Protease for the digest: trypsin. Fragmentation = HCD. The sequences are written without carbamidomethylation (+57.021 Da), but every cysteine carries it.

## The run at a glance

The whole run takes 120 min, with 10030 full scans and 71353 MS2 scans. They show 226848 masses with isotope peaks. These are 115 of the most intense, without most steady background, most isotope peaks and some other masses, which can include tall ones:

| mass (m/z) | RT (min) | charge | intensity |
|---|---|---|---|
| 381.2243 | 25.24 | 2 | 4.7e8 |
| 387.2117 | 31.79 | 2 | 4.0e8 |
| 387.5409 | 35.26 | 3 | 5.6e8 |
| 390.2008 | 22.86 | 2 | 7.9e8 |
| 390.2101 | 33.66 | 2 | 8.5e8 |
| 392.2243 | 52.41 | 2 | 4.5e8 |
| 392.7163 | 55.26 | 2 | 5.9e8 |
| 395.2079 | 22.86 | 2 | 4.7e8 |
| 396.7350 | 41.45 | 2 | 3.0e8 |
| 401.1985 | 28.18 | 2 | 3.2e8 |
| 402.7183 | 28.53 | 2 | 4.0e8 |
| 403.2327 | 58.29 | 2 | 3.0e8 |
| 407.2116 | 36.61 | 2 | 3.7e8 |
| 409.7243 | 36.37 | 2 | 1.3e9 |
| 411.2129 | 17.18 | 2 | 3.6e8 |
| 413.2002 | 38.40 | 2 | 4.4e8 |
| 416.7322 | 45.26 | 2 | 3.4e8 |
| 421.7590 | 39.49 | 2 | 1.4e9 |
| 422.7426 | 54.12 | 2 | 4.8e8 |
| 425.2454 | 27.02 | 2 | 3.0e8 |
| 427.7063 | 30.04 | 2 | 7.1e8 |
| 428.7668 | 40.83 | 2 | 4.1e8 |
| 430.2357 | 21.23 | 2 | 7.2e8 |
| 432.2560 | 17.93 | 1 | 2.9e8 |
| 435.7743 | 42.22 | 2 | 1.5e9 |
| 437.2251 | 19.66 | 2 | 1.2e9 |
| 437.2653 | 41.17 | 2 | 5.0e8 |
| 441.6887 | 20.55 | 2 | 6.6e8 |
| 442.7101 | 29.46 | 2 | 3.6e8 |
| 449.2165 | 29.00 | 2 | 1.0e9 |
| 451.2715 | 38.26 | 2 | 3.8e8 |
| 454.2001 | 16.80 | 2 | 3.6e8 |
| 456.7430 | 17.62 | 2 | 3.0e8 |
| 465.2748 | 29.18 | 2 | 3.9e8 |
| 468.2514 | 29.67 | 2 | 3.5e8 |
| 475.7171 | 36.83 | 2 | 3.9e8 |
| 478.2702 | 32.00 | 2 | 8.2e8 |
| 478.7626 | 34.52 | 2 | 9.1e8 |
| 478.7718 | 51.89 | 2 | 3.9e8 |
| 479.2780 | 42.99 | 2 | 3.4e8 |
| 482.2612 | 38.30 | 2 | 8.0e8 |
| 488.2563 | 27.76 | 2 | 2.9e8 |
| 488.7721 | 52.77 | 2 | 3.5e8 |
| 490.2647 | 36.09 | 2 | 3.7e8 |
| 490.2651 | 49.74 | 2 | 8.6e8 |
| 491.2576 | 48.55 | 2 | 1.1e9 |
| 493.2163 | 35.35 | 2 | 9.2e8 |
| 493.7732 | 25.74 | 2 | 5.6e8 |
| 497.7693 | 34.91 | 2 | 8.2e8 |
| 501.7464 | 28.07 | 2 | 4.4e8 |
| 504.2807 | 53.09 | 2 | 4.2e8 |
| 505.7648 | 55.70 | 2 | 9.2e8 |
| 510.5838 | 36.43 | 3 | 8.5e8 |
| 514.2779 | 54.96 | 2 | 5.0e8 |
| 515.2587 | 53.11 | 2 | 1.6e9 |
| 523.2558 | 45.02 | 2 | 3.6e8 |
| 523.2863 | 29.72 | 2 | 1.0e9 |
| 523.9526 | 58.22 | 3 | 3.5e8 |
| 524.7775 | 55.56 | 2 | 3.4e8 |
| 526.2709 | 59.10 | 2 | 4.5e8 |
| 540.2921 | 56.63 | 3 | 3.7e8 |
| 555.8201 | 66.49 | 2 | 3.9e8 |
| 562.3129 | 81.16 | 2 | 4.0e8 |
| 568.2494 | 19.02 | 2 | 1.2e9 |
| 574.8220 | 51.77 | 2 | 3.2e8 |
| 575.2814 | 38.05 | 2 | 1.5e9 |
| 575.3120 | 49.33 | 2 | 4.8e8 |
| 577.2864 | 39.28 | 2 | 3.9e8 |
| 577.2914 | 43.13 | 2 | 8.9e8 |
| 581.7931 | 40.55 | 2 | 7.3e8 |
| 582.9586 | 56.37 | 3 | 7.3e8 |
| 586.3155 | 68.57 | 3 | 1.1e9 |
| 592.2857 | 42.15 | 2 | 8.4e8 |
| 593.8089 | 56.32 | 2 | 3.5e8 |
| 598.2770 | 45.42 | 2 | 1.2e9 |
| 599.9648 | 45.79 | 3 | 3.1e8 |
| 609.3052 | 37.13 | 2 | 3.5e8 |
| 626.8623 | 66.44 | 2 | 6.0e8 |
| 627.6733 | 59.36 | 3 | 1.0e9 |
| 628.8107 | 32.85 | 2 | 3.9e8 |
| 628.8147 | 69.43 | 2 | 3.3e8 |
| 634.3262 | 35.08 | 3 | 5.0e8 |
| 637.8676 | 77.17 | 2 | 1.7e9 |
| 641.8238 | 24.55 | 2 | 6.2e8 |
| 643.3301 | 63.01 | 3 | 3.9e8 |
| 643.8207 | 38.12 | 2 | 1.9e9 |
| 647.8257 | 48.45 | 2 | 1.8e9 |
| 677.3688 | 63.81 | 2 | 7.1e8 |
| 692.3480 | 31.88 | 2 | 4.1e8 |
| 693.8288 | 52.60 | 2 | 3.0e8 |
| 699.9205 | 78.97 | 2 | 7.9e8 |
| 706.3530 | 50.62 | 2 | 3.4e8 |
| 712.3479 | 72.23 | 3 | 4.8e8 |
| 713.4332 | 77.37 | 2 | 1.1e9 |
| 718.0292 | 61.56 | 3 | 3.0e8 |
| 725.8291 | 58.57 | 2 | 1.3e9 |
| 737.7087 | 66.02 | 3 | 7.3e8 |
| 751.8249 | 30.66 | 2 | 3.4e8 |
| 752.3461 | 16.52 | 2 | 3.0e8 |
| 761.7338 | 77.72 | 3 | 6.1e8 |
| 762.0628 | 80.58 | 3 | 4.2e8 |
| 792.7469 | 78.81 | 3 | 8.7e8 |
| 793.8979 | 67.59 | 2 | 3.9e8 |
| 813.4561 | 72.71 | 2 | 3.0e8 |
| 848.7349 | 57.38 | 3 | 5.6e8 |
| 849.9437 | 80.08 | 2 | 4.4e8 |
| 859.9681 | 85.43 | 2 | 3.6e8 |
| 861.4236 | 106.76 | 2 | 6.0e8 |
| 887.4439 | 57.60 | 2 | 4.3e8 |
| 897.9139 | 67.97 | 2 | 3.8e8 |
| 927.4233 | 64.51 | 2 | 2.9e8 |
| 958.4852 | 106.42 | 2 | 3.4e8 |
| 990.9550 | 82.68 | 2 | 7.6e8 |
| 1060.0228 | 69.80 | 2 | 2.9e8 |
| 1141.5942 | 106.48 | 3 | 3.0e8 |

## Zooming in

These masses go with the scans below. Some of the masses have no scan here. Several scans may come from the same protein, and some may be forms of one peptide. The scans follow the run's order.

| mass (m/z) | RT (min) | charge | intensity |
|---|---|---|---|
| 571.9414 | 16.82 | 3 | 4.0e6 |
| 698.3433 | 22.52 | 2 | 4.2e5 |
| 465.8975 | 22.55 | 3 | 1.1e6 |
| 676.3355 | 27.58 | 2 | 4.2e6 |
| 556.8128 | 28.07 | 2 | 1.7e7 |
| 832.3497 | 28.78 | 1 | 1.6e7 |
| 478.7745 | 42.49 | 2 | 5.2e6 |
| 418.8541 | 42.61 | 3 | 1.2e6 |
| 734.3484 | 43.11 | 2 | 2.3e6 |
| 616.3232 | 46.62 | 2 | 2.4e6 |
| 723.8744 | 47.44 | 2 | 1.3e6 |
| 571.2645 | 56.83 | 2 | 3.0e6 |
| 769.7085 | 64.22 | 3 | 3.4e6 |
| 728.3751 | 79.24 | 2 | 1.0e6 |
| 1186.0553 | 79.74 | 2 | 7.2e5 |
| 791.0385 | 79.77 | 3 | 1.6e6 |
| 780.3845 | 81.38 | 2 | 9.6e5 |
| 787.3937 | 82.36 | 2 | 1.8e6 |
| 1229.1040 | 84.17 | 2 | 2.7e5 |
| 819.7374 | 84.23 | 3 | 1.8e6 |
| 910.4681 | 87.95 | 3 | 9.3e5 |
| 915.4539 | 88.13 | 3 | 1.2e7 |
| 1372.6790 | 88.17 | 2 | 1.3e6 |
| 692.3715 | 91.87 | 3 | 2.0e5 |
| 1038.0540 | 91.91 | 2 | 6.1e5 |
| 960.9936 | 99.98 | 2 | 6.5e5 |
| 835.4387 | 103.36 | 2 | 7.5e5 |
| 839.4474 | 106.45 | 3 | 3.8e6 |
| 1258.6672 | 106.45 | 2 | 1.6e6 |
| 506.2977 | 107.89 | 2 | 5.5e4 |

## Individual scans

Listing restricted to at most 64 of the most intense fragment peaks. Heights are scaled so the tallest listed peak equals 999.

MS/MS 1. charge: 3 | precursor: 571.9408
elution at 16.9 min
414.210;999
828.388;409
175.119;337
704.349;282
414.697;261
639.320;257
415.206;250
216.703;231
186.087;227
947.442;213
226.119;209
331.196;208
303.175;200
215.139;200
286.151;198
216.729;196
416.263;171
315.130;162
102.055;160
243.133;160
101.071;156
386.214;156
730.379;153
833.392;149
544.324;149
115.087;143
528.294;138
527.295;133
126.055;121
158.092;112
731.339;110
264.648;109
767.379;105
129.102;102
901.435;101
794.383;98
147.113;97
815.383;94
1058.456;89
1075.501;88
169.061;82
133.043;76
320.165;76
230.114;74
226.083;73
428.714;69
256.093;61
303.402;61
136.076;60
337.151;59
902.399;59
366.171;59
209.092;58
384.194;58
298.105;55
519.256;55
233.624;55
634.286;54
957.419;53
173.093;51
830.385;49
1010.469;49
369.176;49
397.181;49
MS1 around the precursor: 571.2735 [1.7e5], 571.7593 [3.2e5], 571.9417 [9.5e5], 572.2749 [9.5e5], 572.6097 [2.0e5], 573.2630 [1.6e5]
Sequences that fit: {"REQPQQNECQIQR": 0.99}
Assignments:
414.210;999 b3
828.388;409 ?
175.119;337 y1
704.349;282 y5
414.697;261 ?
639.320;257 b5
415.206;250 ?
216.703;231 ?
186.087;227 ?
947.442;213 y7
226.119;209 QP internal
331.196;208 ?
303.175;200 y2
215.139;200 ?
286.151;198 b2
216.729;196 ?
416.263;171 y3
315.130;162 ?
102.055;160 imm E
243.133;160 ?
101.071;156 imm Q
386.214;156 a3
730.379;153 ?
833.392;149 y6
544.324;149 y4
115.087;143 ?
528.294;138 ?
527.295;133 y4-NH3
126.055;121 ?
158.092;112 y1-NH3
731.339;110 ?
264.648;109 ?
767.379;105 b6
129.102;102 ?
901.435;101 ?
794.383;98 ?
147.113;97 ?
815.383;94 y6-H2O
1058.456;89 y8-NH3
1075.501;88 y8
169.061;82 ?
133.043;76 imm C(cam)
320.165;76 b5^2
230.114;74 ?
226.083;73 ?
428.714;69 ?
256.093;61 ?
303.402;61 ?
136.076;60 ?
337.151;59 ?
902.399;59 ?
366.171;59 ?
209.092;58 ?
384.194;58 b6^2
298.105;55 ?
519.256;55 ?
233.624;55 ?
634.286;54 ?
957.419;53 ?
173.093;51 ?
830.385;49 ?
1010.469;49 b8
369.176;49 ?
397.181;49 b3-NH3

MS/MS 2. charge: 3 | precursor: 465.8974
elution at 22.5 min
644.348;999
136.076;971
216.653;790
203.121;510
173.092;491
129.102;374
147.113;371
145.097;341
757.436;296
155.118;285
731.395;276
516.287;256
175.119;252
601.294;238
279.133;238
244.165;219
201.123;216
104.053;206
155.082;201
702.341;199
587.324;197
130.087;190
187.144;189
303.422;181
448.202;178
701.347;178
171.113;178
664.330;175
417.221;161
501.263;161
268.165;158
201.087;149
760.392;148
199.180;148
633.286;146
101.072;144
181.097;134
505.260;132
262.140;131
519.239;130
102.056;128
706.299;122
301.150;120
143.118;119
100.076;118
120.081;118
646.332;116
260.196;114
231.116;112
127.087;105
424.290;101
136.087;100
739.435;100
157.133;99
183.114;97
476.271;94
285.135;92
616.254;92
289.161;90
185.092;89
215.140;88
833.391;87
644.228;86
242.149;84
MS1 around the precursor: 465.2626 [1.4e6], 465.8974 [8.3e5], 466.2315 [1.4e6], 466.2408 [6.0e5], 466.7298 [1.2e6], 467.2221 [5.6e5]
Sequences that fit: {"KGDTVYVNAGEDK": 0.99}
Assignments:
644.348;999 ?
136.076;971 imm Y
216.653;790 ?
203.121;510 ?
173.092;491 ?
129.102;374 y1-H2O
147.113;371 y1
145.097;341 ?
757.436;296 ?
155.118;285 ?
731.395;276 ?
516.287;256 ?
175.119;252 ?
601.294;238 ?
279.133;238 ?
244.165;219 ?
201.123;216 ?
104.053;206 ?
155.082;201 ?
702.341;199 ?
587.324;197 ?
130.087;190 y1-NH3
187.144;189 ?
303.422;181 ?
448.202;178 y4
701.347;178 ?
171.113;178 ?
664.330;175 b6
417.221;161 ?
501.263;161 b5
268.165;158 ?
201.087;149 ?
760.392;148 ?
199.180;148 ?
633.286;146 y6
101.072;144 ?
181.097;134 ?
505.260;132 ?
262.140;131 y2
519.239;130 y5
102.056;128 imm E
706.299;122 ?
301.150;120 b3
143.118;119 ?
100.076;118 ?
120.081;118 ?
646.332;116 ?
260.196;114 ?
231.116;112 ?
127.087;105 ?
424.290;101 ?
136.087;100 ?
739.435;100 ?
157.133;99 ?
183.114;97 ?
476.271;94 ?
285.135;92 ?
616.254;92 y6-NH3
289.161;90 ?
185.092;89 ?
215.140;88 ?
833.391;87 ?
644.228;86 ?
242.149;84 ?

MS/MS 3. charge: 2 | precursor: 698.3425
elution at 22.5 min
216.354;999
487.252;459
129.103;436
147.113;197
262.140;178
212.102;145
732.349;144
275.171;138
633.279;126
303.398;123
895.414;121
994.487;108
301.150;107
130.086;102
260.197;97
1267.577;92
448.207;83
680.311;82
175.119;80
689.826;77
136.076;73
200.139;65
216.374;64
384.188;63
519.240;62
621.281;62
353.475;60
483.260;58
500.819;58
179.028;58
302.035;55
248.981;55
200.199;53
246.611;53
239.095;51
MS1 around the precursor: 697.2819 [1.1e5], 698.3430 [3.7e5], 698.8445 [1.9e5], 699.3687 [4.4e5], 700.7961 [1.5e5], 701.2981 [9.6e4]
The same neutral mass as scan 2, in a different charge state and at about the same time. Recurring here: that scan's b3, y1, y2, y4, y5 and y6.
Sequences that fit: {"KGDTVYVNAGEDK": 0.99}
Assignments:
216.354;999 ?
487.252;459 ?
129.103;436 y1-H2O
147.113;197 y1
262.140;178 y2
212.102;145 ?
732.349;144 y7
275.171;138 ?
633.279;126 y6
303.398;123 ?
895.414;121 y8
994.487;108 y9
301.150;107 b3
130.086;102 y1-NH3
260.197;97 ?
1267.577;92 y12
448.207;83 y4
680.311;82 ?
175.119;80 ?
689.826;77 precursor-NH3^2
136.076;73 imm Y
200.139;65 ?
216.374;64 ?
384.188;63 b4-H2O
519.240;62 y5
621.281;62 ?
353.475;60 ?
483.260;58 b5-H2O
500.819;58 ?
179.028;58 ?
302.035;55 ?
248.981;55 ?
200.199;53 ?
246.611;53 ?
239.095;51 ?

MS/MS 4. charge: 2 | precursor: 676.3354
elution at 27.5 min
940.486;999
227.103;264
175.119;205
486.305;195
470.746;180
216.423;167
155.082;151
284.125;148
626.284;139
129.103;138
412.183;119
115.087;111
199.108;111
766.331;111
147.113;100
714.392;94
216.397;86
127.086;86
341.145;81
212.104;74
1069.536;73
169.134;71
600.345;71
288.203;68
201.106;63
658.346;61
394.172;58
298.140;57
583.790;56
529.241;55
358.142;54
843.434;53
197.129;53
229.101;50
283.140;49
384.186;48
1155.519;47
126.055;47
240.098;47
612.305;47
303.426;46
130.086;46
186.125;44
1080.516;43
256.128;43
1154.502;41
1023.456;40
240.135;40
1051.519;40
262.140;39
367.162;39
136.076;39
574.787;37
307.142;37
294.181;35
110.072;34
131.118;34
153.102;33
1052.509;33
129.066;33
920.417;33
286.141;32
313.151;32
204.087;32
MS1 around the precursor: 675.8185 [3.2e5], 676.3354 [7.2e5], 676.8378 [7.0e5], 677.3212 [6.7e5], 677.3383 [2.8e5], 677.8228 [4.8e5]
Sequences that fit: {"AGGPEPENNPTLR": 0.99}
Assignments:
940.486;999 y8
227.103;264 PE internal
175.119;205 y1
486.305;195 y4
470.746;180 y8^2
216.423;167 ?
155.082;151 GP internal
284.125;148 GPE internal
626.284;139 ?
129.103;138 ?
412.183;119 b5
115.087;111 ?
199.108;111 PT internal
766.331;111 ?
147.113;100 ?
714.392;94 y6
216.397;86 ?
127.086;86 GP-CO internal
341.145;81 PEN internal
212.104;74 NP internal
1069.536;73 y9
169.134;71 ?
600.345;71 y5
288.203;68 y2
201.106;63 ?
658.346;61 ?
394.172;58 b5-H2O
298.140;57 ?
583.790;56 y10^2
529.241;55 ?
358.142;54 ?
843.434;53 y7
197.129;53 ?
229.101;50 ?
283.140;49 b4
384.186;48 a5
1155.519;47 ?
126.055;47 ?
240.098;47 ?
612.305;47 y11^2
303.426;46 ?
130.086;46 ?
186.125;44 ?
1080.516;43 ?
256.128;43 ?
1154.502;41 ?
1023.456;40 ?
240.135;40 ?
1051.519;40 y9-H2O
262.140;39 ?
367.162;39 ?
136.076;39 ?
574.787;37 y10-H2O^2
307.142;37 ?
294.181;35 ?
110.072;34 ?
131.118;34 ?
153.102;33 ?
1052.509;33 y9-NH3
129.066;33 b2
920.417;33 ?
286.141;32 ?
313.151;32 NPT internal
204.087;32 ?

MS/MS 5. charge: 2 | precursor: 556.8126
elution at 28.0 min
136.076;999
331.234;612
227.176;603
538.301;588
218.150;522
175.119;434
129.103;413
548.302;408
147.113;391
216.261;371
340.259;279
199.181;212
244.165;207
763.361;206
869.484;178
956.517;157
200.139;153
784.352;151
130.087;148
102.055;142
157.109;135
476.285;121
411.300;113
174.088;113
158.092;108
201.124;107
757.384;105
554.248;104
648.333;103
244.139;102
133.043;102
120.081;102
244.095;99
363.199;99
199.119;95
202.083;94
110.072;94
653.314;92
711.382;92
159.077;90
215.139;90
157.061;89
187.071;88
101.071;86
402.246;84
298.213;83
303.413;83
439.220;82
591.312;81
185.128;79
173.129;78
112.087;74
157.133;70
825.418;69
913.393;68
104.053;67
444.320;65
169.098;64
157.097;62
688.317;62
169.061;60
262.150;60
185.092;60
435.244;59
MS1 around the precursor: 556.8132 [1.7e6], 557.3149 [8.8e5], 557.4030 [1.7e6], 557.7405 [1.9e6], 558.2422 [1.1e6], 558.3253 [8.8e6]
Sequences that fit: {"RSPQLENLR": 0.99}
Assignments:
136.076;999 ?
331.234;612 ?
227.176;603 ?
538.301;588 ?
218.150;522 ?
175.119;434 y1
129.103;413 ?
548.302;408 precursor-NH3^2
147.113;391 ?
216.261;371 ?
340.259;279 ?
199.181;212 ?
244.165;207 ?
763.361;206 ?
869.484;178 y7
956.517;157 y8
200.139;153 ?
784.352;151 ?
130.087;148 ?
102.055;142 imm E
157.109;135 y1-H2O
476.285;121 ?
411.300;113 ?
174.088;113 ?
158.092;108 y1-NH3
201.124;107 ?
757.384;105 ?
554.248;104 ?
648.333;103 ?
244.139;102 b2
133.043;102 ?
120.081;102 ?
244.095;99 ?
363.199;99 ?
199.119;95 ?
202.083;94 ?
110.072;94 ?
653.314;92 ?
711.382;92 b6
159.077;90 ?
215.139;90 ?
157.061;89 ?
187.071;88 ?
101.071;86 imm Q
402.246;84 y3
298.213;83 ?
303.413;83 ?
439.220;82 ?
591.312;81 ?
185.128;79 ?
173.129;78 ?
112.087;74 imm R-NH3
157.133;70 ?
825.418;69 b7
913.393;68 ?
104.053;67 ?
444.320;65 ?
169.098;64 ?
157.097;62 ?
688.317;62 ?
169.061;60 ?
262.150;60 ?
185.092;60 ?
435.244;59 y7^2
Probably mixed in: NSEMVDYEK/2 at m/z 557.74, with y1 147.113, b2 202.083, y3 439.220, y4 554.248, y5 653.314, y6 784.352, y7 913.393

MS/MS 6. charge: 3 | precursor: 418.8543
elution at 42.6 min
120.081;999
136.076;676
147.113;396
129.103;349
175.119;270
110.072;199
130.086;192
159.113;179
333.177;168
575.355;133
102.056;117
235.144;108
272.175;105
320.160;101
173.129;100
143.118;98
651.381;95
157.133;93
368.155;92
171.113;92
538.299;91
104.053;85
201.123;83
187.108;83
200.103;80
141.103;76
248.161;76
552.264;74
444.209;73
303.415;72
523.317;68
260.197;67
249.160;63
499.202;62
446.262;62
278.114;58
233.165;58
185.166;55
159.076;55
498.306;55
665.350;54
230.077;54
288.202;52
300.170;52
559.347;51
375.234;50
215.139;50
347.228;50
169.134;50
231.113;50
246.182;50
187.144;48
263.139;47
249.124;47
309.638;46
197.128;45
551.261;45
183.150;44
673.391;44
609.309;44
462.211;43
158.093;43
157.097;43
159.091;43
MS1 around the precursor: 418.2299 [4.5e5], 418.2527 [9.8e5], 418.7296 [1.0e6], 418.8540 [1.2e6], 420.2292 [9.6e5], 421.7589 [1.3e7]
Sequences that fit: {"TEHMFFEGEK": 0.98}
Assignments:
120.081;999 imm F
136.076;676 ?
147.113;396 y1
129.103;349 y1-H2O
175.119;270 ?
110.072;199 imm H
130.086;192 y1-NH3
159.113;179 ?
333.177;168 y3
575.355;133 ?
102.056;117 imm E
235.144;108 ?
272.175;105 ?
320.160;101 ?
173.129;100 ?
143.118;98 ?
651.381;95 ?
157.133;93 ?
368.155;92 b3
171.113;92 ?
538.299;91 ?
104.053;85 imm M
201.123;83 ?
187.108;83 ?
200.103;80 ?
141.103;76 ?
248.161;76 ?
552.264;74 ?
444.209;73 y7^2
303.415;72 ?
523.317;68 ?
260.197;67 ?
249.160;63 ?
499.202;62 b4
446.262;62 ?
278.114;58 ?
233.165;58 ?
185.166;55 ?
159.076;55 ?
498.306;55 ?
665.350;54 ?
230.077;54 ?
288.202;52 ?
300.170;52 ?
559.347;51 ?
375.234;50 ?
215.139;50 ?
347.228;50 ?
169.134;50 ?
231.113;50 ?
246.182;50 ?
187.144;48 ?
263.139;47 ?
249.124;47 ?
309.638;46 ?
197.128;45 ?
551.261;45 ?
183.150;44 ?
673.391;44 ?
609.309;44 ?
462.211;43 y4
158.093;43 ?
157.097;43 ?
159.091;43 ?

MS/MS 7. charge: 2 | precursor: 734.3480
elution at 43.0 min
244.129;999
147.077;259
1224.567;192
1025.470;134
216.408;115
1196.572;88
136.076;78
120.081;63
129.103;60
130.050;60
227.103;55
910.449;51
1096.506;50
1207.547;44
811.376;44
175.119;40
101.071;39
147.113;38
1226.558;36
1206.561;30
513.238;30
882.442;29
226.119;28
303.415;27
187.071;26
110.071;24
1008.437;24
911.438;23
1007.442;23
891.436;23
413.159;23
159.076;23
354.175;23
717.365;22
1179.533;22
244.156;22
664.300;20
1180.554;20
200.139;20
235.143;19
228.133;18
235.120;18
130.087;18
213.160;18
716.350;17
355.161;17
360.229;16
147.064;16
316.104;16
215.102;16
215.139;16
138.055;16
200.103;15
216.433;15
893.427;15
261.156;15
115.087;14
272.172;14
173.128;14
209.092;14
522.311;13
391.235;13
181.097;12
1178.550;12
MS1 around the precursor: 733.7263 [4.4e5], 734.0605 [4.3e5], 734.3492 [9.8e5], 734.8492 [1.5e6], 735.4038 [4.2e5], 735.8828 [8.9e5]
Sequences that fit: {"QRESYFVDAQPQ": 0.99}
Assignments:
244.129;999 y2
147.077;259 y1
1224.567;192 b10
1025.470;134 b8
216.408;115 ?
1196.572;88 a10
136.076;78 imm Y
120.081;63 imm F
129.103;60 ?
130.050;60 y1-NH3
227.103;55 y2-NH3
910.449;51 b7
1096.506;50 b9
1207.547;44 b10-NH3
811.376;44 b6
175.119;40 ?
101.071;39 a1
147.113;38 ?
1226.558;36 ?
1206.561;30 b10-H2O
513.238;30 b8^2
882.442;29 a7
226.119;28 y2-H2O
303.415;27 ?
187.071;26 DA internal
110.071;24 ?
1008.437;24 b8-NH3
911.438;23 ?
1007.442;23 ?
891.436;23 ?
413.159;23 ?
159.076;23 DA-CO internal
354.175;23 y3-H2O
717.365;22 ?
1179.533;22 ?
244.156;22 ?
664.300;20 b5
1180.554;20 ?
200.139;20 ?
235.143;19 ?
228.133;18 ?
235.120;18 ?
130.087;18 ?
213.160;18 ?
716.350;17 ?
355.161;17 y3-NH3
360.229;16 ?
147.064;16 ?
316.104;16 ?
215.102;16 VD internal
215.139;16 ?
138.055;16 ?
200.103;15 AQ internal
216.433;15 ?
893.427;15 ?
261.156;15 ?
115.087;14 ?
272.172;14 ?
173.128;14 ?
209.092;14 ?
522.311;13 ?
391.235;13 ?
181.097;12 ?
1178.550;12 ?

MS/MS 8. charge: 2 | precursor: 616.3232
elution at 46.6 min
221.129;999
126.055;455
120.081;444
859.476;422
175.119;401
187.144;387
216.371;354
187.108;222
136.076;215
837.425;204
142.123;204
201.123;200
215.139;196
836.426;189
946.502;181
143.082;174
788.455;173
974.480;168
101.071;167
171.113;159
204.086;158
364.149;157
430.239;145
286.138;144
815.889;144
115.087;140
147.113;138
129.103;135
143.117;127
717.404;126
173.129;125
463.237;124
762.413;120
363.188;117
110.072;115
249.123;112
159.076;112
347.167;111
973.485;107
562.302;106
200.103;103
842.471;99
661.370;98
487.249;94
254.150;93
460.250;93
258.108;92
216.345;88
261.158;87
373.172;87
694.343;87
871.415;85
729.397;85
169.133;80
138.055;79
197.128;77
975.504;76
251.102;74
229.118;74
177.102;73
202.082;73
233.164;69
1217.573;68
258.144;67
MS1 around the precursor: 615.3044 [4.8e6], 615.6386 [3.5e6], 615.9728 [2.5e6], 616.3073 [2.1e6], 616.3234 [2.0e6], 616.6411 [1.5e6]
Sequences that fit: {"GDISPTVVAGGMK": 0.99}
Assignments:
221.129;999 ?
126.055;455 ?
120.081;444 ?
859.476;422 y9
175.119;401 ?
187.144;387 ?
216.371;354 ?
187.108;222 ?
136.076;215 ?
837.425;204 ?
142.123;204 ?
201.123;200 ?
215.139;196 ?
836.426;189 ?
946.502;181 y10
143.082;174 ?
788.455;173 ?
974.480;168 ?
101.071;167 ?
171.113;159 ?
204.086;158 ?
364.149;157 ?
430.239;145 y9^2
286.138;144 b3
815.889;144 ?
115.087;140 ?
147.113;138 y1
129.103;135 y1-H2O
143.117;127 ?
717.404;126 ?
173.129;125 ?
463.237;124 y5
762.413;120 y8
363.188;117 ?
110.072;115 ?
249.123;112 ?
159.076;112 ?
347.167;111 ?
973.485;107 ?
562.302;106 y6
200.103;103 ?
842.471;99 ?
661.370;98 y7
487.249;94 ?
254.150;93 ?
460.250;93 ?
258.108;92 ?
216.345;88 ?
261.158;87 ?
373.172;87 b4
694.343;87 ?
871.415;85 ?
729.397;85 ?
169.133;80 ?
138.055;79 ?
197.128;77 ?
975.504;76 ?
251.102;74 ?
229.118;74 ?
177.102;73 ?
202.082;73 ?
233.164;69 ?
1217.573;68 ?
258.144;67 a3

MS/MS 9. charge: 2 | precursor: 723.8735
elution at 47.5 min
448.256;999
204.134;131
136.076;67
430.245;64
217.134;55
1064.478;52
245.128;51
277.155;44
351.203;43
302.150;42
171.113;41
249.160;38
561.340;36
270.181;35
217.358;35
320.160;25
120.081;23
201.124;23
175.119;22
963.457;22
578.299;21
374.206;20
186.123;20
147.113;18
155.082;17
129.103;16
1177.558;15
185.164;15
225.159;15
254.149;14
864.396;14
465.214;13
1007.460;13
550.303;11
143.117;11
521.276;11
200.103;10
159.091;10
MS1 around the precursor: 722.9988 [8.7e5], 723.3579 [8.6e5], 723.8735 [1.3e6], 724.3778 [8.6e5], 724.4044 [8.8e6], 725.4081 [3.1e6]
Sequences that fit: {"VAVIGGGNTAMDSVR": 0.90}
Assignments:
448.256;999 ?
204.134;131 ?
136.076;67 ?
430.245;64 ?
217.134;55 ?
1064.478;52 y11
245.128;51 ?
277.155;44 ?
351.203;43 ?
302.150;42 ?
171.113;41 b2
249.160;38 ?
561.340;36 ?
270.181;35 b3
217.358;35 ?
320.160;25 ?
120.081;23 ?
201.124;23 ?
175.119;22 y1
963.457;22 ?
578.299;21 ?
374.206;20 ?
186.123;20 ?
147.113;18 ?
155.082;17 ?
129.103;16 ?
1177.558;15 y12
185.164;15 ?
225.159;15 ?
254.149;14 ?
864.396;14 ?
465.214;13 ?
1007.460;13 y10
550.303;11 ?
143.117;11 a2
521.276;11 ?
200.103;10 ?
159.091;10 ?

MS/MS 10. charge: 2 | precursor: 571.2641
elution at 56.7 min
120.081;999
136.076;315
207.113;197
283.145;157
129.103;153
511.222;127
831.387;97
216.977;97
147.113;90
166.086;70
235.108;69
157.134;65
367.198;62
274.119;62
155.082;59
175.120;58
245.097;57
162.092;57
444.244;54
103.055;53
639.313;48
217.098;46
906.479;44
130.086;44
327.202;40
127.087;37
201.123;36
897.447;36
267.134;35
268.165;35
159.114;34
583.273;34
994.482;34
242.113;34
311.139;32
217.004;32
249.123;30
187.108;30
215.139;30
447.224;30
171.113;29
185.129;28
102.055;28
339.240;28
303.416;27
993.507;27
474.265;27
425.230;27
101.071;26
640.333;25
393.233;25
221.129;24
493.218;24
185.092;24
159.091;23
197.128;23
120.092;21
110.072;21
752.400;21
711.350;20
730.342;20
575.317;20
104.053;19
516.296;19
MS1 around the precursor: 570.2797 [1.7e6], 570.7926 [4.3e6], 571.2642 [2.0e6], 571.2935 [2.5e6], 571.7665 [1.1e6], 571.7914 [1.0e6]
Sequences that fit: {"FYTFTDGYK": 0.99}
Assignments:
120.081;999 imm F
136.076;315 imm Y
207.113;197 ?
283.145;157 a2
129.103;153 y1-H2O
511.222;127 ?
831.387;97 y7
216.977;97 ?
147.113;90 y1
166.086;70 ?
235.108;69 ?
157.134;65 ?
367.198;62 y3
274.119;62 ?
155.082;59 ?
175.120;58 ?
245.097;57 ?
162.092;57 ?
444.244;54 ?
103.055;53 ?
639.313;48 ?
217.098;46 ?
906.479;44 ?
130.086;44 y1-NH3
327.202;40 ?
127.087;37 ?
201.123;36 ?
897.447;36 ?
267.134;35 ?
268.165;35 ?
159.114;34 ?
583.273;34 y5
994.482;34 ?
242.113;34 ?
311.139;32 b2
217.004;32 ?
249.123;30 TF internal
187.108;30 ?
215.139;30 ?
447.224;30 ?
171.113;29 ?
185.129;28 ?
102.055;28 ?
339.240;28 ?
303.416;27 ?
993.507;27 ?
474.265;27 ?
425.230;27 ?
101.071;26 ?
640.333;25 ?
393.233;25 ?
221.129;24 TF-CO internal
493.218;24 ?
185.092;24 ?
159.091;23 ?
197.128;23 ?
120.092;21 ?
110.072;21 ?
752.400;21 ?
711.350;20 ?
730.342;20 y6
575.317;20 ?
104.053;19 ?
516.296;19 ?

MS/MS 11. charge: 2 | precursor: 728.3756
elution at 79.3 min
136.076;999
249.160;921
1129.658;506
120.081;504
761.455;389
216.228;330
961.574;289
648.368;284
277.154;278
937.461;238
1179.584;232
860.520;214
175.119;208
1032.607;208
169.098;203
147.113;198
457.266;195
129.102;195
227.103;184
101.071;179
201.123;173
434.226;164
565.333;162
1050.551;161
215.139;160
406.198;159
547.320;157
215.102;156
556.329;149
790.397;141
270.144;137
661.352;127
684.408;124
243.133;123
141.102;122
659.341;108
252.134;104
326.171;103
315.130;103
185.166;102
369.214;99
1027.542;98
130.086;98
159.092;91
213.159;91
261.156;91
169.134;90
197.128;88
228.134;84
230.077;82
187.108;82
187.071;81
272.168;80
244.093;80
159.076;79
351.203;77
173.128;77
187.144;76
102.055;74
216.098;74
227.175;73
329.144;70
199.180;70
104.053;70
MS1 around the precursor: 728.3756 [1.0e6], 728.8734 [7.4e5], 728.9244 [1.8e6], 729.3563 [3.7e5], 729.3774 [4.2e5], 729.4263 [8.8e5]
Sequences that fit: {"YIELFENITGEK": 0.99}
Assignments:
136.076;999 imm Y
249.160;921 a2
1129.658;506 ?
120.081;504 imm F
761.455;389 ?
216.228;330 ?
961.574;289 ?
648.368;284 ?
277.154;278 b2
937.461;238 y8
1179.584;232 y10
860.520;214 ?
175.119;208 ?
1032.607;208 ?
169.098;203 ?
147.113;198 y1
457.266;195 ?
129.102;195 y1-H2O
227.103;184 ?
101.071;179 ?
201.123;173 ?
434.226;164 y4
565.333;162 ?
1050.551;161 y9
215.139;160 ?
406.198;159 b3
547.320;157 ?
215.102;156 ?
556.329;149 ?
790.397;141 y7
270.144;137 ?
661.352;127 y6
684.408;124 ?
243.133;123 ?
141.102;122 ?
659.341;108 ?
252.134;104 ?
326.171;103 ?
315.130;103 ?
185.166;102 ?
369.214;99 ?
1027.542;98 ?
130.086;98 y1-NH3
159.092;91 ?
213.159;91 ?
261.156;91 ?
169.134;90 ?
197.128;88 ?
228.134;84 ?
230.077;82 ?
187.108;82 ?
187.071;81 ?
272.168;80 ?
244.093;80 ?
159.076;79 ?
351.203;77 ?
173.128;77 ?
187.144;76 ?
102.055;74 imm E
216.098;74 ?
227.175;73 ?
329.144;70 ?
199.180;70 ?
104.053;70 ?

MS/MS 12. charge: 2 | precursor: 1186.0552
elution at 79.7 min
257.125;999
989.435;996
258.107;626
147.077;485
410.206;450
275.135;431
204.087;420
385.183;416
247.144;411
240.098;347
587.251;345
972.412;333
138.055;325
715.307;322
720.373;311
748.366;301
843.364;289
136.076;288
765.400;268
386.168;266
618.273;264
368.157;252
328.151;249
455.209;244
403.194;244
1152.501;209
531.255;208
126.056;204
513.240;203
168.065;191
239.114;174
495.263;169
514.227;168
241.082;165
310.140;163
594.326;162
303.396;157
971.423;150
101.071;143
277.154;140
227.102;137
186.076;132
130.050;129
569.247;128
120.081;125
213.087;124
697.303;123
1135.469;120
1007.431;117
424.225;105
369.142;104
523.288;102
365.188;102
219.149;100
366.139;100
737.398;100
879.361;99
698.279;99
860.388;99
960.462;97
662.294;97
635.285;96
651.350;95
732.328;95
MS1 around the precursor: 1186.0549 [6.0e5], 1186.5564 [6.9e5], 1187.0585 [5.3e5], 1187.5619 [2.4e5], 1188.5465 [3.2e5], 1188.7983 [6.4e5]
Sequences that fit: {"VFYLAGNPDIEYPETMQQQQ": 0.99}
Assignments:
257.125;999 y2-H2O
989.435;996 y8
258.107;626 y2-NH3
147.077;485 y1
410.206;450 b3
275.135;431 y2
204.087;420 ?
385.183;416 y3-H2O
247.144;411 b2
240.098;347 ?
587.251;345 PETMQ internal
972.412;333 y8-NH3
138.055;325 ?
715.307;322 PETMQQ internal
720.373;311 ?
748.366;301 b7-NH3
843.364;289 ?
136.076;288 imm Y
765.400;268 b7
386.168;266 y3-NH3
618.273;264 PDIEY internal
368.157;252 ?
328.151;249 PET internal
455.209;244 ?
403.194;244 y3
1152.501;209 y9
531.255;208 y4
126.056;204 ?
513.240;203 y4-H2O
168.065;191 ?
239.114;174 ?
495.263;169 FYLA internal
514.227;168 y4-NH3
241.082;165 ?
310.140;163 PET-H2O internal
594.326;162 b5
303.396;157 ?
971.423;150 y8-H2O
101.071;143 imm Q
277.154;140 YL internal
227.102;137 PE internal
186.076;132 ?
130.050;129 y1-NH3
569.247;128 ?
120.081;125 imm F
213.087;124 PD internal
697.303;123 ?
1135.469;120 y9-NH3
1007.431;117 ?
424.225;105 FYL internal
369.142;104 ?
523.288;102 b4
365.188;102 ?
219.149;100 a2
366.139;100 ?
737.398;100 a7
879.361;99 ?
698.279;99 ?
860.388;99 ?
960.462;97 ?
662.294;97 y5
635.285;96 ?
651.350;95 b6
732.328;95 ?

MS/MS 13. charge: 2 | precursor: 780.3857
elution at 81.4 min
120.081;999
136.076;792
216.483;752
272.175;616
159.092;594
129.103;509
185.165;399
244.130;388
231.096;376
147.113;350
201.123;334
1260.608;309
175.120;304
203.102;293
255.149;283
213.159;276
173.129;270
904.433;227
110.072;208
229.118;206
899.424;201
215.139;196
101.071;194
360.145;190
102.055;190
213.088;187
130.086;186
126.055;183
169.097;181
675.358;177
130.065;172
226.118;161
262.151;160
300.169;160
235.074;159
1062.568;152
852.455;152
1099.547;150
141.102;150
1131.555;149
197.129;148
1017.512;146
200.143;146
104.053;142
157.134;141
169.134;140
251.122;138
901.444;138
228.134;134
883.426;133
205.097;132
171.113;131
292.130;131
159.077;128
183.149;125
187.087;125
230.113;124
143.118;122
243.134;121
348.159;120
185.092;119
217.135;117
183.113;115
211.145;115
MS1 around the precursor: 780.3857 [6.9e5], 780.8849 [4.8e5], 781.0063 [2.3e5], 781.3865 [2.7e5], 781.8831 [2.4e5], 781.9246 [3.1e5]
Sequences that fit: {"WLENLNDWNLSR": 0.99}
Assignments:
120.081;999 ?
136.076;792 ?
216.483;752 ?
272.175;616 a2
159.092;594 imm W
129.103;509 ?
185.165;399 ?
244.130;388 ?
231.096;376 ?
147.113;350 ?
201.123;334 ?
1260.608;309 y10
175.120;304 y1
203.102;293 ?
255.149;283 ?
213.159;276 ?
173.129;270 ?
904.433;227 y7
110.072;208 ?
229.118;206 ?
899.424;201 ?
215.139;196 ?
101.071;194 ?
360.145;190 ?
102.055;190 imm E
213.088;187 ?
130.086;186 ?
126.055;183 ?
169.097;181 ?
675.358;177 y5
130.065;172 ?
226.118;161 ?
262.151;160 y2
300.169;160 b2
235.074;159 ?
1062.568;152 ?
852.455;152 ?
1099.547;150 ?
141.102;150 ?
1131.555;149 y9
197.129;148 ?
1017.512;146 y8
200.143;146 ?
104.053;142 ?
157.134;141 ?
169.134;140 ?
251.122;138 ?
901.444;138 ?
228.134;134 ?
883.426;133 ?
205.097;132 ?
171.113;131 ?
292.130;131 ?
159.077;128 ?
183.149;125 ?
187.087;125 ?
230.113;124 ?
143.118;122 ?
243.134;121 ?
348.159;120 ?
185.092;119 ?
217.135;117 ?
183.113;115 ?
211.145;115 ?

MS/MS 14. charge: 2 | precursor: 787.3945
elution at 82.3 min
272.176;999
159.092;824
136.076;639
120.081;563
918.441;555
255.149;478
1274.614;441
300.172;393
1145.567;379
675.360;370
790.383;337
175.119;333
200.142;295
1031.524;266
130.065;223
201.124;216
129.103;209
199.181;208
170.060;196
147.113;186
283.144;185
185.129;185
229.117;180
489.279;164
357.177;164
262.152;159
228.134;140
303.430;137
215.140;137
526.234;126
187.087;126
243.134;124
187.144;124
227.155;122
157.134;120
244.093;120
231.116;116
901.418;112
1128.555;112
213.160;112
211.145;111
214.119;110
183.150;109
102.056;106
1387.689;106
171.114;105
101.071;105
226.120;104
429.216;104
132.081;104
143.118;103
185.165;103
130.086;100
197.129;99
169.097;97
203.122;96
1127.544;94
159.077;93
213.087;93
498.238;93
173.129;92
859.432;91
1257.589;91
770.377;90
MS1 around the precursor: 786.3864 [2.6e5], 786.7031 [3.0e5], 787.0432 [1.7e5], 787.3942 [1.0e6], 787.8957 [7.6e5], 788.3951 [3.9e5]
Sequences that fit: no confident match

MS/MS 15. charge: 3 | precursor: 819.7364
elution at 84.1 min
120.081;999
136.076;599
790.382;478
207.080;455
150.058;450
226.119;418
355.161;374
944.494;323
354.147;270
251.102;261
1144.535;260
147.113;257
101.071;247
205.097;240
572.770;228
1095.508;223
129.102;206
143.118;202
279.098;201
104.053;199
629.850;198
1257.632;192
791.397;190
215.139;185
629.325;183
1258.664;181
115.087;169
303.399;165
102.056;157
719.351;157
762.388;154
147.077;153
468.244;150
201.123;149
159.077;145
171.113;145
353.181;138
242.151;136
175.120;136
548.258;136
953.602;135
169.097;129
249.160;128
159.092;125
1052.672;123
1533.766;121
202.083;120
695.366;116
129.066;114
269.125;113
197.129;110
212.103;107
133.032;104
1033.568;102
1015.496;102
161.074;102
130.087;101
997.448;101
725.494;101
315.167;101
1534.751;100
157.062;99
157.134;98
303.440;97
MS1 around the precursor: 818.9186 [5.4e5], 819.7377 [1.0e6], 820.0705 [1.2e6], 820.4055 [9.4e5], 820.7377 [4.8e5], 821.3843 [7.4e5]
Sequences that fit: {"RPSYTNAPQEIYIQQGSGIFGM": 0.90}
Assignments:
120.081;999 imm F
136.076;599 imm Y
790.382;478 b7
207.080;455 y2
150.058;450 y1
226.119;418 ?
355.161;374 PQE internal
944.494;323 ?
354.147;270 y3
251.102;261 ?
1144.535;260 b10
147.113;257 ?
101.071;247 imm Q
205.097;240 ?
572.770;228 b10^2
1095.508;223 ?
129.102;206 ?
143.118;202 ?
279.098;201 ?
104.053;199 imm M
629.850;198 ?
1257.632;192 b11
791.397;190 ?
215.139;185 ?
629.325;183 b11^2
1258.664;181 ?
115.087;169 ?
303.399;165 ?
102.056;157 imm E
719.351;157 b6
762.388;154 a7
147.077;153 ?
468.244;150 PQEI internal
201.123;149 ?
159.077;145 ?
171.113;145 ?
353.181;138 ?
242.151;136 ?
175.120;136 ?
548.258;136 ?
953.602;135 ?
169.097;129 ?
249.160;128 ?
159.092;125 ?
1052.672;123 ?
1533.766;121 b13
202.083;120 GSG internal
695.366;116 ?
129.066;114 ?
269.125;113 ?
197.129;110 ?
212.103;107 ?
133.032;104 ?
1033.568;102 ?
1015.496;102 b9
161.074;102 ?
130.087;101 ?
997.448;101 ?
725.494;101 ?
315.167;101 GSGI internal
1534.751;100 ?
157.062;99 ?
157.134;98 ?
303.440;97 ?

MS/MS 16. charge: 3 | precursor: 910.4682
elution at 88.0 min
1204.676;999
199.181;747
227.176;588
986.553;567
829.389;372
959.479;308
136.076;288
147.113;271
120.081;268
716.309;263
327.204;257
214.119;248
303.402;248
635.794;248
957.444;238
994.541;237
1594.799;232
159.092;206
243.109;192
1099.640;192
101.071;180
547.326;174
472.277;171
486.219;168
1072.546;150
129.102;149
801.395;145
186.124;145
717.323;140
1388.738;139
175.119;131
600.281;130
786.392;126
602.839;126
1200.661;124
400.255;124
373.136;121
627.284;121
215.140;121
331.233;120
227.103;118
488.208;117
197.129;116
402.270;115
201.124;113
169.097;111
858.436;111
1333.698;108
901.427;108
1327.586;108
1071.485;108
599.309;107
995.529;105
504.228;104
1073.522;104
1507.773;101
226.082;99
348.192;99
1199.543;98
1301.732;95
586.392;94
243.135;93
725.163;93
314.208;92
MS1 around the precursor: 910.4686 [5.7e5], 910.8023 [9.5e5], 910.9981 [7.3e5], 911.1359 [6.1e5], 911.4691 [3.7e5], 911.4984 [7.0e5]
Sequences that fit: {"REDAPM[Oxidation]IQNQAASTTLGDIDALAALK": 0.99}
Assignments:
1204.676;999 ?
199.181;747 ?
227.176;588 ?
986.553;567 y10
829.389;372 b7
959.479;308 ?
136.076;288 ?
147.113;271 y1
120.081;268 ?
716.309;263 b6
327.204;257 ALAA internal
214.119;248 ?
303.402;248 ?
635.794;248 b11^2
957.444;238 b8
994.541;237 ?
1594.799;232 ?
159.092;206 ?
243.109;192 ?
1099.640;192 y11
101.071;180 imm Q
547.326;174 ?
472.277;171 ?
486.219;168 ?
1072.546;150 y21-NH3^2
129.102;149 y1-H2O
801.395;145 a7
186.124;145 ?
717.323;140 ?
1388.738;139 ?
175.119;131 ?
600.281;130 b10^2
786.392;126 ?
602.839;126 ?
1200.661;124 ?
400.255;124 ?
373.136;121 ?
627.284;121 b11-NH3^2
215.140;121 ?
331.233;120 y3
227.103;118 ?
488.208;117 ?
197.129;116 ?
402.270;115 y4
201.124;113 ?
169.097;111 ?
858.436;111 ?
1333.698;108 ?
901.427;108 ?
1327.586;108 ?
1071.485;108 b9
599.309;107 ?
995.529;105 ?
504.228;104 ?
1073.522;104 ?
1507.773;101 ?
226.082;99 ?
348.192;99 ?
1199.543;98 b10
1301.732;95 y13
586.392;94 y6
243.135;93 ?
725.163;93 ?
314.208;92 y3-NH3

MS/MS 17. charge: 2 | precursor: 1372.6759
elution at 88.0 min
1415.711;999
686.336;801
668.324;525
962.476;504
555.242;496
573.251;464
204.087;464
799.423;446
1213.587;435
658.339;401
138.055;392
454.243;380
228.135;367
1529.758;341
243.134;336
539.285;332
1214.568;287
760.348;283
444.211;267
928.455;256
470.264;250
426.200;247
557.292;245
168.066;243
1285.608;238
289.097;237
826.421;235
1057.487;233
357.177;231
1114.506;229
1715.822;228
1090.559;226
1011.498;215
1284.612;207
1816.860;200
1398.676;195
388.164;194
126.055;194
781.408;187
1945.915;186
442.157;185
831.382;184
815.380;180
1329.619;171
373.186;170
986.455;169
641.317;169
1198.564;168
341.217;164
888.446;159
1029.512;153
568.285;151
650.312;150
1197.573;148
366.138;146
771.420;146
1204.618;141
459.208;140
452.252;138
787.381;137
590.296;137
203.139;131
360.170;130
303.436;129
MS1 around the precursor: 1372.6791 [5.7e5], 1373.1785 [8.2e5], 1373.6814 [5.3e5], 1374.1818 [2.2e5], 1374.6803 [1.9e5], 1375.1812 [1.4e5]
Sequences that fit: {"IESEGGLIETWNPNNKPFQCAGVAL": 0.99}
Assignments:
1415.711;999 y13
686.336;801 b7
668.324;525 b7-H2O
962.476;504 y9
555.242;496 b6-H2O
573.251;464 b6
204.087;464 ?
799.423;446 b8
1213.587;435 ?
658.339;401 a7
138.055;392 ?
454.243;380 PNNK internal
228.135;367 GGL internal
1529.758;341 y14
243.134;336 b2
539.285;332 ?
1214.568;287 ?
760.348;283 ?
444.211;267 ?
928.455;256 b9
470.264;250 ?
426.200;247 ?
557.292;245 ?
168.066;243 ?
1285.608;238 ?
289.097;237 QC internal
826.421;235 ?
1057.487;233 ?
357.177;231 EGGL internal
1114.506;229 ?
1715.822;228 y15
1090.559;226 y10
1011.498;215 b10-H2O
1284.612;207 ?
1816.860;200 y16
1398.676;195 y13-NH3
388.164;194 CAGV internal
126.055;194 ?
781.408;187 b8-H2O
1945.915;186 y17
442.157;185 ?
831.382;184 ?
815.380;180 ?
1329.619;171 b12
373.186;170 PFQ internal
986.455;169 ?
641.317;169 ?
1198.564;168 ?
341.217;164 y4-H2O
888.446;159 ?
1029.512;153 b10
568.285;151 ?
650.312;150 ?
1197.573;148 b11-H2O
366.138;146 ?
771.420;146 a8
1204.618;141 y11
459.208;140 b4
452.252;138 ?
787.381;137 ?
590.296;137 y6
203.139;131 y2
360.170;130 ?
303.436;129 ?

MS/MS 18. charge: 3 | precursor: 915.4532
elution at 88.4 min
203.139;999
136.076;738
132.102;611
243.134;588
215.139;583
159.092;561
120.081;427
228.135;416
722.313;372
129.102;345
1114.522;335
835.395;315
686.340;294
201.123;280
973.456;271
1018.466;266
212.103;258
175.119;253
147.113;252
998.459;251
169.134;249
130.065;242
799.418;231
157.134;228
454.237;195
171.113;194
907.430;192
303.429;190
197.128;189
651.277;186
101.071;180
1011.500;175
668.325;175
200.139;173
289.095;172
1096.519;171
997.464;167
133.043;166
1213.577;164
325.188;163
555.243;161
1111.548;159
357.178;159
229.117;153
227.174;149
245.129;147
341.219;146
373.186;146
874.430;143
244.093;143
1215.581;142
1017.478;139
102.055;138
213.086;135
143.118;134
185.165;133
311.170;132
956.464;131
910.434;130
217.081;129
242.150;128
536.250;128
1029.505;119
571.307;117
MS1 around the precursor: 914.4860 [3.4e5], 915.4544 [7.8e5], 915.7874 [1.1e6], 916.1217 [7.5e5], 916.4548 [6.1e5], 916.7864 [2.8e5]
The same neutral mass as scan 17, in a different charge state and at about the same time. Shared peaks include scan 17's b2, b7, b8, b10 and y2.
Sequences that fit: {"IESEGGLIETWNPNNKPFQCAGVAL": 0.90}
Assignments:
203.139;999 y2
136.076;738 ?
132.102;611 y1
243.134;588 b2
215.139;583 a2
159.092;561 imm W
120.081;427 imm F
228.135;416 GGL internal
722.313;372 ?
129.102;345 ?
1114.522;335 ?
835.395;315 ?
686.340;294 b7
201.123;280 ?
973.456;271 y17^2
1018.466;266 ?
212.103;258 ?
175.119;253 ?
147.113;252 ?
998.459;251 ?
169.134;249 ?
130.065;242 ?
799.418;231 b8
157.134;228 ?
454.237;195 PNNK internal
171.113;194 ?
907.430;192 ?
303.429;190 ?
197.128;189 ?
651.277;186 ?
101.071;180 imm Q
1011.500;175 b10-H2O
668.325;175 b7-H2O
200.139;173 ?
289.095;172 CAG internal
1096.519;171 ?
997.464;167 ?
133.043;166 imm C(cam)
1213.577;164 b22-NH3^2
325.188;163 ?
555.243;161 b6-H2O
1111.548;159 ?
357.178;159 EGGL internal
229.117;153 ?
227.174;149 ?
245.129;147 ?
341.219;146 y4-H2O
373.186;146 PFQ internal
874.430;143 ?
244.093;143 EGG internal
1215.581;142 b11
1017.478;139 ?
102.055;138 imm E
213.086;135 ?
143.118;134 ?
185.165;133 ?
311.170;132 ?
956.464;131 ?
910.434;130 b9-H2O
217.081;129 ?
242.150;128 ?
536.250;128 ?
1029.505;119 b10
571.307;117 ?

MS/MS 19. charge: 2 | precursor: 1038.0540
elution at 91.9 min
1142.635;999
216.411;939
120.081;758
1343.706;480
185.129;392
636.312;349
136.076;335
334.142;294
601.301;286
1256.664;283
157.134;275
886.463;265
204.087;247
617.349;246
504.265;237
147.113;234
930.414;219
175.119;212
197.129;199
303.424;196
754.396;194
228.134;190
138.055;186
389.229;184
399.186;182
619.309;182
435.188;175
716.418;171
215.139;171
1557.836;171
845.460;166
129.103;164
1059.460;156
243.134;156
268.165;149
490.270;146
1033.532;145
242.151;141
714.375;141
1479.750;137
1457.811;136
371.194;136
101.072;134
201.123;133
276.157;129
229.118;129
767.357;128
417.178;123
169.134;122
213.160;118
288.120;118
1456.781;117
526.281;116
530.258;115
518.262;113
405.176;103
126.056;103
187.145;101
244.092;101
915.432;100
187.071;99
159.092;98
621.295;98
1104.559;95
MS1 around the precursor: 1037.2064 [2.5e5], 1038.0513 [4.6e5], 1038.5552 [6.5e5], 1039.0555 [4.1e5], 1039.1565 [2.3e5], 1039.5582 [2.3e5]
Sequences that fit: {"ALFGETISNPSLEVLDIEK": 0.99}
Assignments:
1142.635;999 y10
216.411;939 ?
120.081;758 imm F
1343.706;480 y12
185.129;392 b2
636.312;349 ?
136.076;335 ?
334.142;294 FGE internal
601.301;286 b6-H2O
1256.664;283 y11
157.134;275 a2
886.463;265 ?
204.087;247 ?
617.349;246 y5
504.265;237 y4
147.113;234 y1
930.414;219 ?
175.119;212 ?
197.129;199 ?
303.424;196 ?
754.396;194 ?
228.134;190 ?
138.055;186 ?
389.229;184 ?
399.186;182 ?
619.309;182 b6
435.188;175 FGET internal
716.418;171 y6
215.139;171 ?
1557.836;171 y14
845.460;166 y7
129.103;164 y1-H2O
1059.460;156 ?
243.134;156 ?
268.165;149 ?
490.270;146 a5
1033.532;145 ?
242.151;141 ?
714.375;141 b7-H2O
1479.750;137 ?
1457.811;136 ?
371.194;136 ?
101.072;134 ?
201.123;133 ?
276.157;129 y2
229.118;129 ?
767.357;128 ?
417.178;123 ?
169.134;122 ?
213.160;118 ?
288.120;118 GET internal
1456.781;117 y13
526.281;116 ?
530.258;115 ?
518.262;113 b5
405.176;103 ?
126.056;103 ?
187.145;101 ?
244.092;101 ?
915.432;100 ?
187.071;99 ?
159.092;98 ?
621.295;98 ?
1104.559;95 ?

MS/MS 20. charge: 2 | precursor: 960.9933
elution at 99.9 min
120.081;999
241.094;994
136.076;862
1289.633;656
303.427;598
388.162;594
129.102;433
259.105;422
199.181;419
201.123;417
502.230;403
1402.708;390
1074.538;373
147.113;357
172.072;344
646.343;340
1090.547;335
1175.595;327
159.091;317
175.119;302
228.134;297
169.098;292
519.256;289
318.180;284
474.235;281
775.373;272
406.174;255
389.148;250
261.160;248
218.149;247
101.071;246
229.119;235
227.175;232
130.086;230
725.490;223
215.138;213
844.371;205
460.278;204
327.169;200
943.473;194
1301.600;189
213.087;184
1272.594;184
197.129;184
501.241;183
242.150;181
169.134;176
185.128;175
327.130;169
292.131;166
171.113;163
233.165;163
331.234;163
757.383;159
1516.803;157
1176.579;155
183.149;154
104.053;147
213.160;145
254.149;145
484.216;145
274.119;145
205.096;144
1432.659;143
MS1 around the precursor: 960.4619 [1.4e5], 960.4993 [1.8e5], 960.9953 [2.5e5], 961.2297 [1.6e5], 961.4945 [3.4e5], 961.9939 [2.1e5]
Sequences that fit: {"NGSFLLNTIWEGEELAK": 0.99}
Assignments:
120.081;999 imm F
241.094;994 b3-H2O
136.076;862 ?
1289.633;656 y11
303.427;598 ?
388.162;594 b4-H2O
129.102;433 y1-H2O
259.105;422 b3
199.181;419 LL-CO internal
201.123;417 y2-NH3
502.230;403 b5-NH3
1402.708;390 y12
1074.538;373 y9
147.113;357 y1
172.072;344 b2
646.343;340 y6
1090.547;335 ?
1175.595;327 y10
159.091;317 imm W
175.119;302 ?
228.134;297 LN internal
169.098;292 ?
519.256;289 b5
318.180;284 ?
474.235;281 ?
775.373;272 y7
406.174;255 b4
389.148;250 b4-NH3
261.160;248 FL internal
218.149;247 y2
101.071;246 ?
229.119;235 ?
227.175;232 LL internal
130.086;230 y1-NH3
725.490;223 ?
215.138;213 TI internal
844.371;205 ?
460.278;204 y4
327.169;200 ?
943.473;194 b9-NH3
1301.600;189 ?
213.087;184 ?
1272.594;184 y11-NH3
197.129;184 TI-H2O internal
501.241;183 b5-H2O
242.150;181 ?
169.134;176 ?
185.128;175 LA internal
327.130;169 ?
292.131;166 GSF internal
171.113;163 ?
233.165;163 FL-CO internal
331.234;163 y3
757.383;159 y7-H2O
1516.803;157 ?
1176.579;155 ?
183.149;154 ?
104.053;147 ?
213.160;145 ?
254.149;145 ?
484.216;145 ?
274.119;145 GSF-H2O internal
205.096;144 ?
1432.659;143 ?

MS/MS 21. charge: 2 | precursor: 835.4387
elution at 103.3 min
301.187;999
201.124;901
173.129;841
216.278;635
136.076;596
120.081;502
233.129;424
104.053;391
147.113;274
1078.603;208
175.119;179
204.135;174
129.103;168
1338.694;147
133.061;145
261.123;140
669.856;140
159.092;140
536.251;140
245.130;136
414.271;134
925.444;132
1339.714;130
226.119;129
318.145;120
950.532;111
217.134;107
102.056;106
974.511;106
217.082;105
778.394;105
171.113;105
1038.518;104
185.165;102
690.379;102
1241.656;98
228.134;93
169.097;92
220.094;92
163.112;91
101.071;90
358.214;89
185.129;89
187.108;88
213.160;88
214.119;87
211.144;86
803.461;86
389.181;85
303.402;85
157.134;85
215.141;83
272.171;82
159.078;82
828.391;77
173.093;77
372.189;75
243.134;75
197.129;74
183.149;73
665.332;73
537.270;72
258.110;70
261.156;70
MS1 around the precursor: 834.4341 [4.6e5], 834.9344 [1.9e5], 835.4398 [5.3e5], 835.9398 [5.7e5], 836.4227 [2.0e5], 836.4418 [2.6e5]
Sequences that fit: {"SIMPYGAFIEFLPGK": 0.99}
Assignments:
301.187;999 y3
201.124;901 b2
173.129;841 a2
216.278;635 ?
136.076;596 imm Y
120.081;502 imm F
233.129;424 PY-CO internal
104.053;391 imm M
147.113;274 y1
1078.603;208 y10
175.119;179 ?
204.135;174 y2
129.103;168 y1-H2O
1338.694;147 y12
133.061;145 ?
261.123;140 PY internal
669.856;140 y12^2
159.092;140 ?
536.251;140 PYGAF internal
245.130;136 IM internal
414.271;134 y4
925.444;132 ?
1339.714;130 ?
226.119;129 ?
318.145;120 PYG internal
950.532;111 y8
217.134;107 ?
102.056;106 imm E
974.511;106 ?
217.082;105 ?
778.394;105 ?
171.113;105 ?
1038.518;104 ?
185.165;102 ?
690.379;102 y6
1241.656;98 y11
228.134;93 ?
169.097;92 ?
220.094;92 ?
163.112;91 ?
101.071;90 ?
358.214;89 FLP internal
185.129;89 ?
187.108;88 y2-NH3
213.160;88 ?
214.119;87 ?
211.144;86 LP internal
803.461;86 y7
389.181;85 PYGA internal
303.402;85 ?
157.134;85 ?
215.141;83 IE-CO internal
272.171;82 ?
159.078;82 ?
828.391;77 ?
173.093;77 ?
372.189;75 ?
243.134;75 IE internal
197.129;74 ?
183.149;73 LP-CO internal
665.332;73 ?
537.270;72 FIEF internal
258.110;70 ?
261.156;70 ?

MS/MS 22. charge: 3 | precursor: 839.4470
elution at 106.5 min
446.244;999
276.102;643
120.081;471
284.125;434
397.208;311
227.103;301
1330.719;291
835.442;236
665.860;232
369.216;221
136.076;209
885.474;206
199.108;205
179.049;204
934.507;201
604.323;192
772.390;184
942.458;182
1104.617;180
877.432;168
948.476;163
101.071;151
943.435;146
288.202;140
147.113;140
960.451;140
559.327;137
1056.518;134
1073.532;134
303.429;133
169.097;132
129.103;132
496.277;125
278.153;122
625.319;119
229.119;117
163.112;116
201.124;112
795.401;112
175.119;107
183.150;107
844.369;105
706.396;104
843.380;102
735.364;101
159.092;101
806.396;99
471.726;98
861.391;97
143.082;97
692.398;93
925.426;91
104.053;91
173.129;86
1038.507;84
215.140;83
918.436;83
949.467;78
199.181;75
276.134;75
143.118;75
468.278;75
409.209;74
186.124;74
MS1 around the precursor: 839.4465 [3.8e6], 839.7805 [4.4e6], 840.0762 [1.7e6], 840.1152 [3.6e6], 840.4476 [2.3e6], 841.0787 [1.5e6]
Sequences that fit: {"AAQGNNFGTVLIPEGLVEFIPAMK": 0.99}
Assignments:
446.244;999 y4
276.102;643 ?
120.081;471 imm F
284.125;434 PEG internal
397.208;311 IPEG internal
227.103;301 PE internal
1330.719;291 y12
835.442;236 y7
665.860;232 y12^2
369.216;221 ?
136.076;209 ?
885.474;206 ?
199.108;205 PE-CO internal
179.049;204 ?
934.507;201 y8
604.323;192 ?
772.390;184 ?
942.458;182 b10-H2O
1104.617;180 y10
877.432;168 ?
948.476;163 ?
101.071;151 imm Q
943.435;146 b10-NH3
288.202;140 ?
147.113;140 y1
960.451;140 b10
559.327;137 y5
1056.518;134 b11-NH3
1073.532;134 b11
303.429;133 ?
169.097;132 PA internal
129.103;132 y1-H2O
496.277;125 PEGLV internal
278.153;122 y2
625.319;119 PEGLVE internal
229.119;117 VE internal
163.112;116 ?
201.124;112 TV internal
795.401;112 ?
175.119;107 ?
183.150;107 ?
844.369;105 b9-NH3
706.396;104 y6
843.380;102 b9-H2O
735.364;101 ?
159.092;101 ?
806.396;99 ?
471.726;98 ?
861.391;97 b9
143.082;97 b2
692.398;93 ?
925.426;91 ?
104.053;91 imm M
173.129;86 TV-CO internal
1038.507;84 ?
215.140;83 ?
918.436;83 ?
949.467;78 ?
199.181;75 ?
276.134;75 ?
143.118;75 ?
468.278;75 ?
409.209;74 ?
186.124;74 ?

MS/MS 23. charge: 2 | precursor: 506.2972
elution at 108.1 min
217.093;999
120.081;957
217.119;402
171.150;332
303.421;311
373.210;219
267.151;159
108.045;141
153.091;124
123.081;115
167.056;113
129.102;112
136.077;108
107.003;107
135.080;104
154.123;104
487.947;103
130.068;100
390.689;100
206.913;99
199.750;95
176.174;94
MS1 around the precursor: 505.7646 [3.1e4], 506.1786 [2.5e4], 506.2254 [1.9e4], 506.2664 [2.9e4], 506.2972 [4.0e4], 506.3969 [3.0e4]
Sequences that fit: {"KPSINVPEK": 0.40}
Assignments:
217.093;999 ?
120.081;957 ?
217.119;402 ?
171.150;332 ?
303.421;311 ?
373.210;219 y3
267.151;159 ?
108.045;141 ?
153.091;124 ?
123.081;115 ?
167.056;113 ?
129.102;112 y1-H2O
136.077;108 ?
107.003;107 ?
135.080;104 ?
154.123;104 ?
487.947;103 ?
130.068;100 ?
390.689;100 ?
206.913;99 ?
199.750;95 ?
176.174;94 ?

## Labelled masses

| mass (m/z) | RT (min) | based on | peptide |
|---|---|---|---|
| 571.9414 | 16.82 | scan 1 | REQPQQNECQIQR |
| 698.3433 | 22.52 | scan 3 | KGDTVYVNAGEDK |
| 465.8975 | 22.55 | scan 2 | KGDTVYVNAGEDK |
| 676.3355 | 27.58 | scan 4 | AGGPEPENNPTLR |
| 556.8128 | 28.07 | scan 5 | RSPQLENLR |
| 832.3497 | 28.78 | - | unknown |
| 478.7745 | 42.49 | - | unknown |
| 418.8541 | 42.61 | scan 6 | TEHMFFEGEK |
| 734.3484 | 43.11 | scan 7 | QRESYFVDAQPQ |
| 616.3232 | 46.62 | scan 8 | GDISPTVVAGGMK |
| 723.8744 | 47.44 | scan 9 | VAVIGGGNTAMDSVR |
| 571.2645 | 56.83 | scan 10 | FYTFTDGYK |
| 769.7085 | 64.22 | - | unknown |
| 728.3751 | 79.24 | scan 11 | YIELFENITGEK |
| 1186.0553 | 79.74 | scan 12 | VFYLAGNPDIEYPETMQQQQ |
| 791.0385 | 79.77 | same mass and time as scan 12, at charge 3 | VFYLAGNPDIEYPETMQQQQ |
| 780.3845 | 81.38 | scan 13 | WLENLNDWNLSR |
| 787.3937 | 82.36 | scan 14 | unknown |
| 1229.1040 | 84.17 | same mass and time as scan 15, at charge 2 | RPSYTNAPQEIYIQQGSGIFGM |
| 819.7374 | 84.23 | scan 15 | RPSYTNAPQEIYIQQGSGIFGM |
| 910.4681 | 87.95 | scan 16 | REDAPM[Oxidation]IQNQAASTTLGDIDALAALK |
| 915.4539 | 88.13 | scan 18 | IESEGGLIETWNPNNKPFQCAGVAL |
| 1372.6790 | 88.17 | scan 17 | IESEGGLIETWNPNNKPFQCAGVAL |
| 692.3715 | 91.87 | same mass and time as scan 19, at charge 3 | ALFGETISNPSLEVLDIEK |
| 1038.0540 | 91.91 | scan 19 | ALFGETISNPSLEVLDIEK |
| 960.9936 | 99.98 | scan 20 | NGSFLLNTIWEGEELAK |
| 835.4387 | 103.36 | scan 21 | SIMPYGAFIEFLPGK |
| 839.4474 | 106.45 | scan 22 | AAQGNNFGTVLIPEGLVEFIPAMK |
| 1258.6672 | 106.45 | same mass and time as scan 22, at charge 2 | AAQGNNFGTVLIPEGLVEFIPAMK |
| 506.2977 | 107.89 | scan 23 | KPSINVPEK (only a guess) |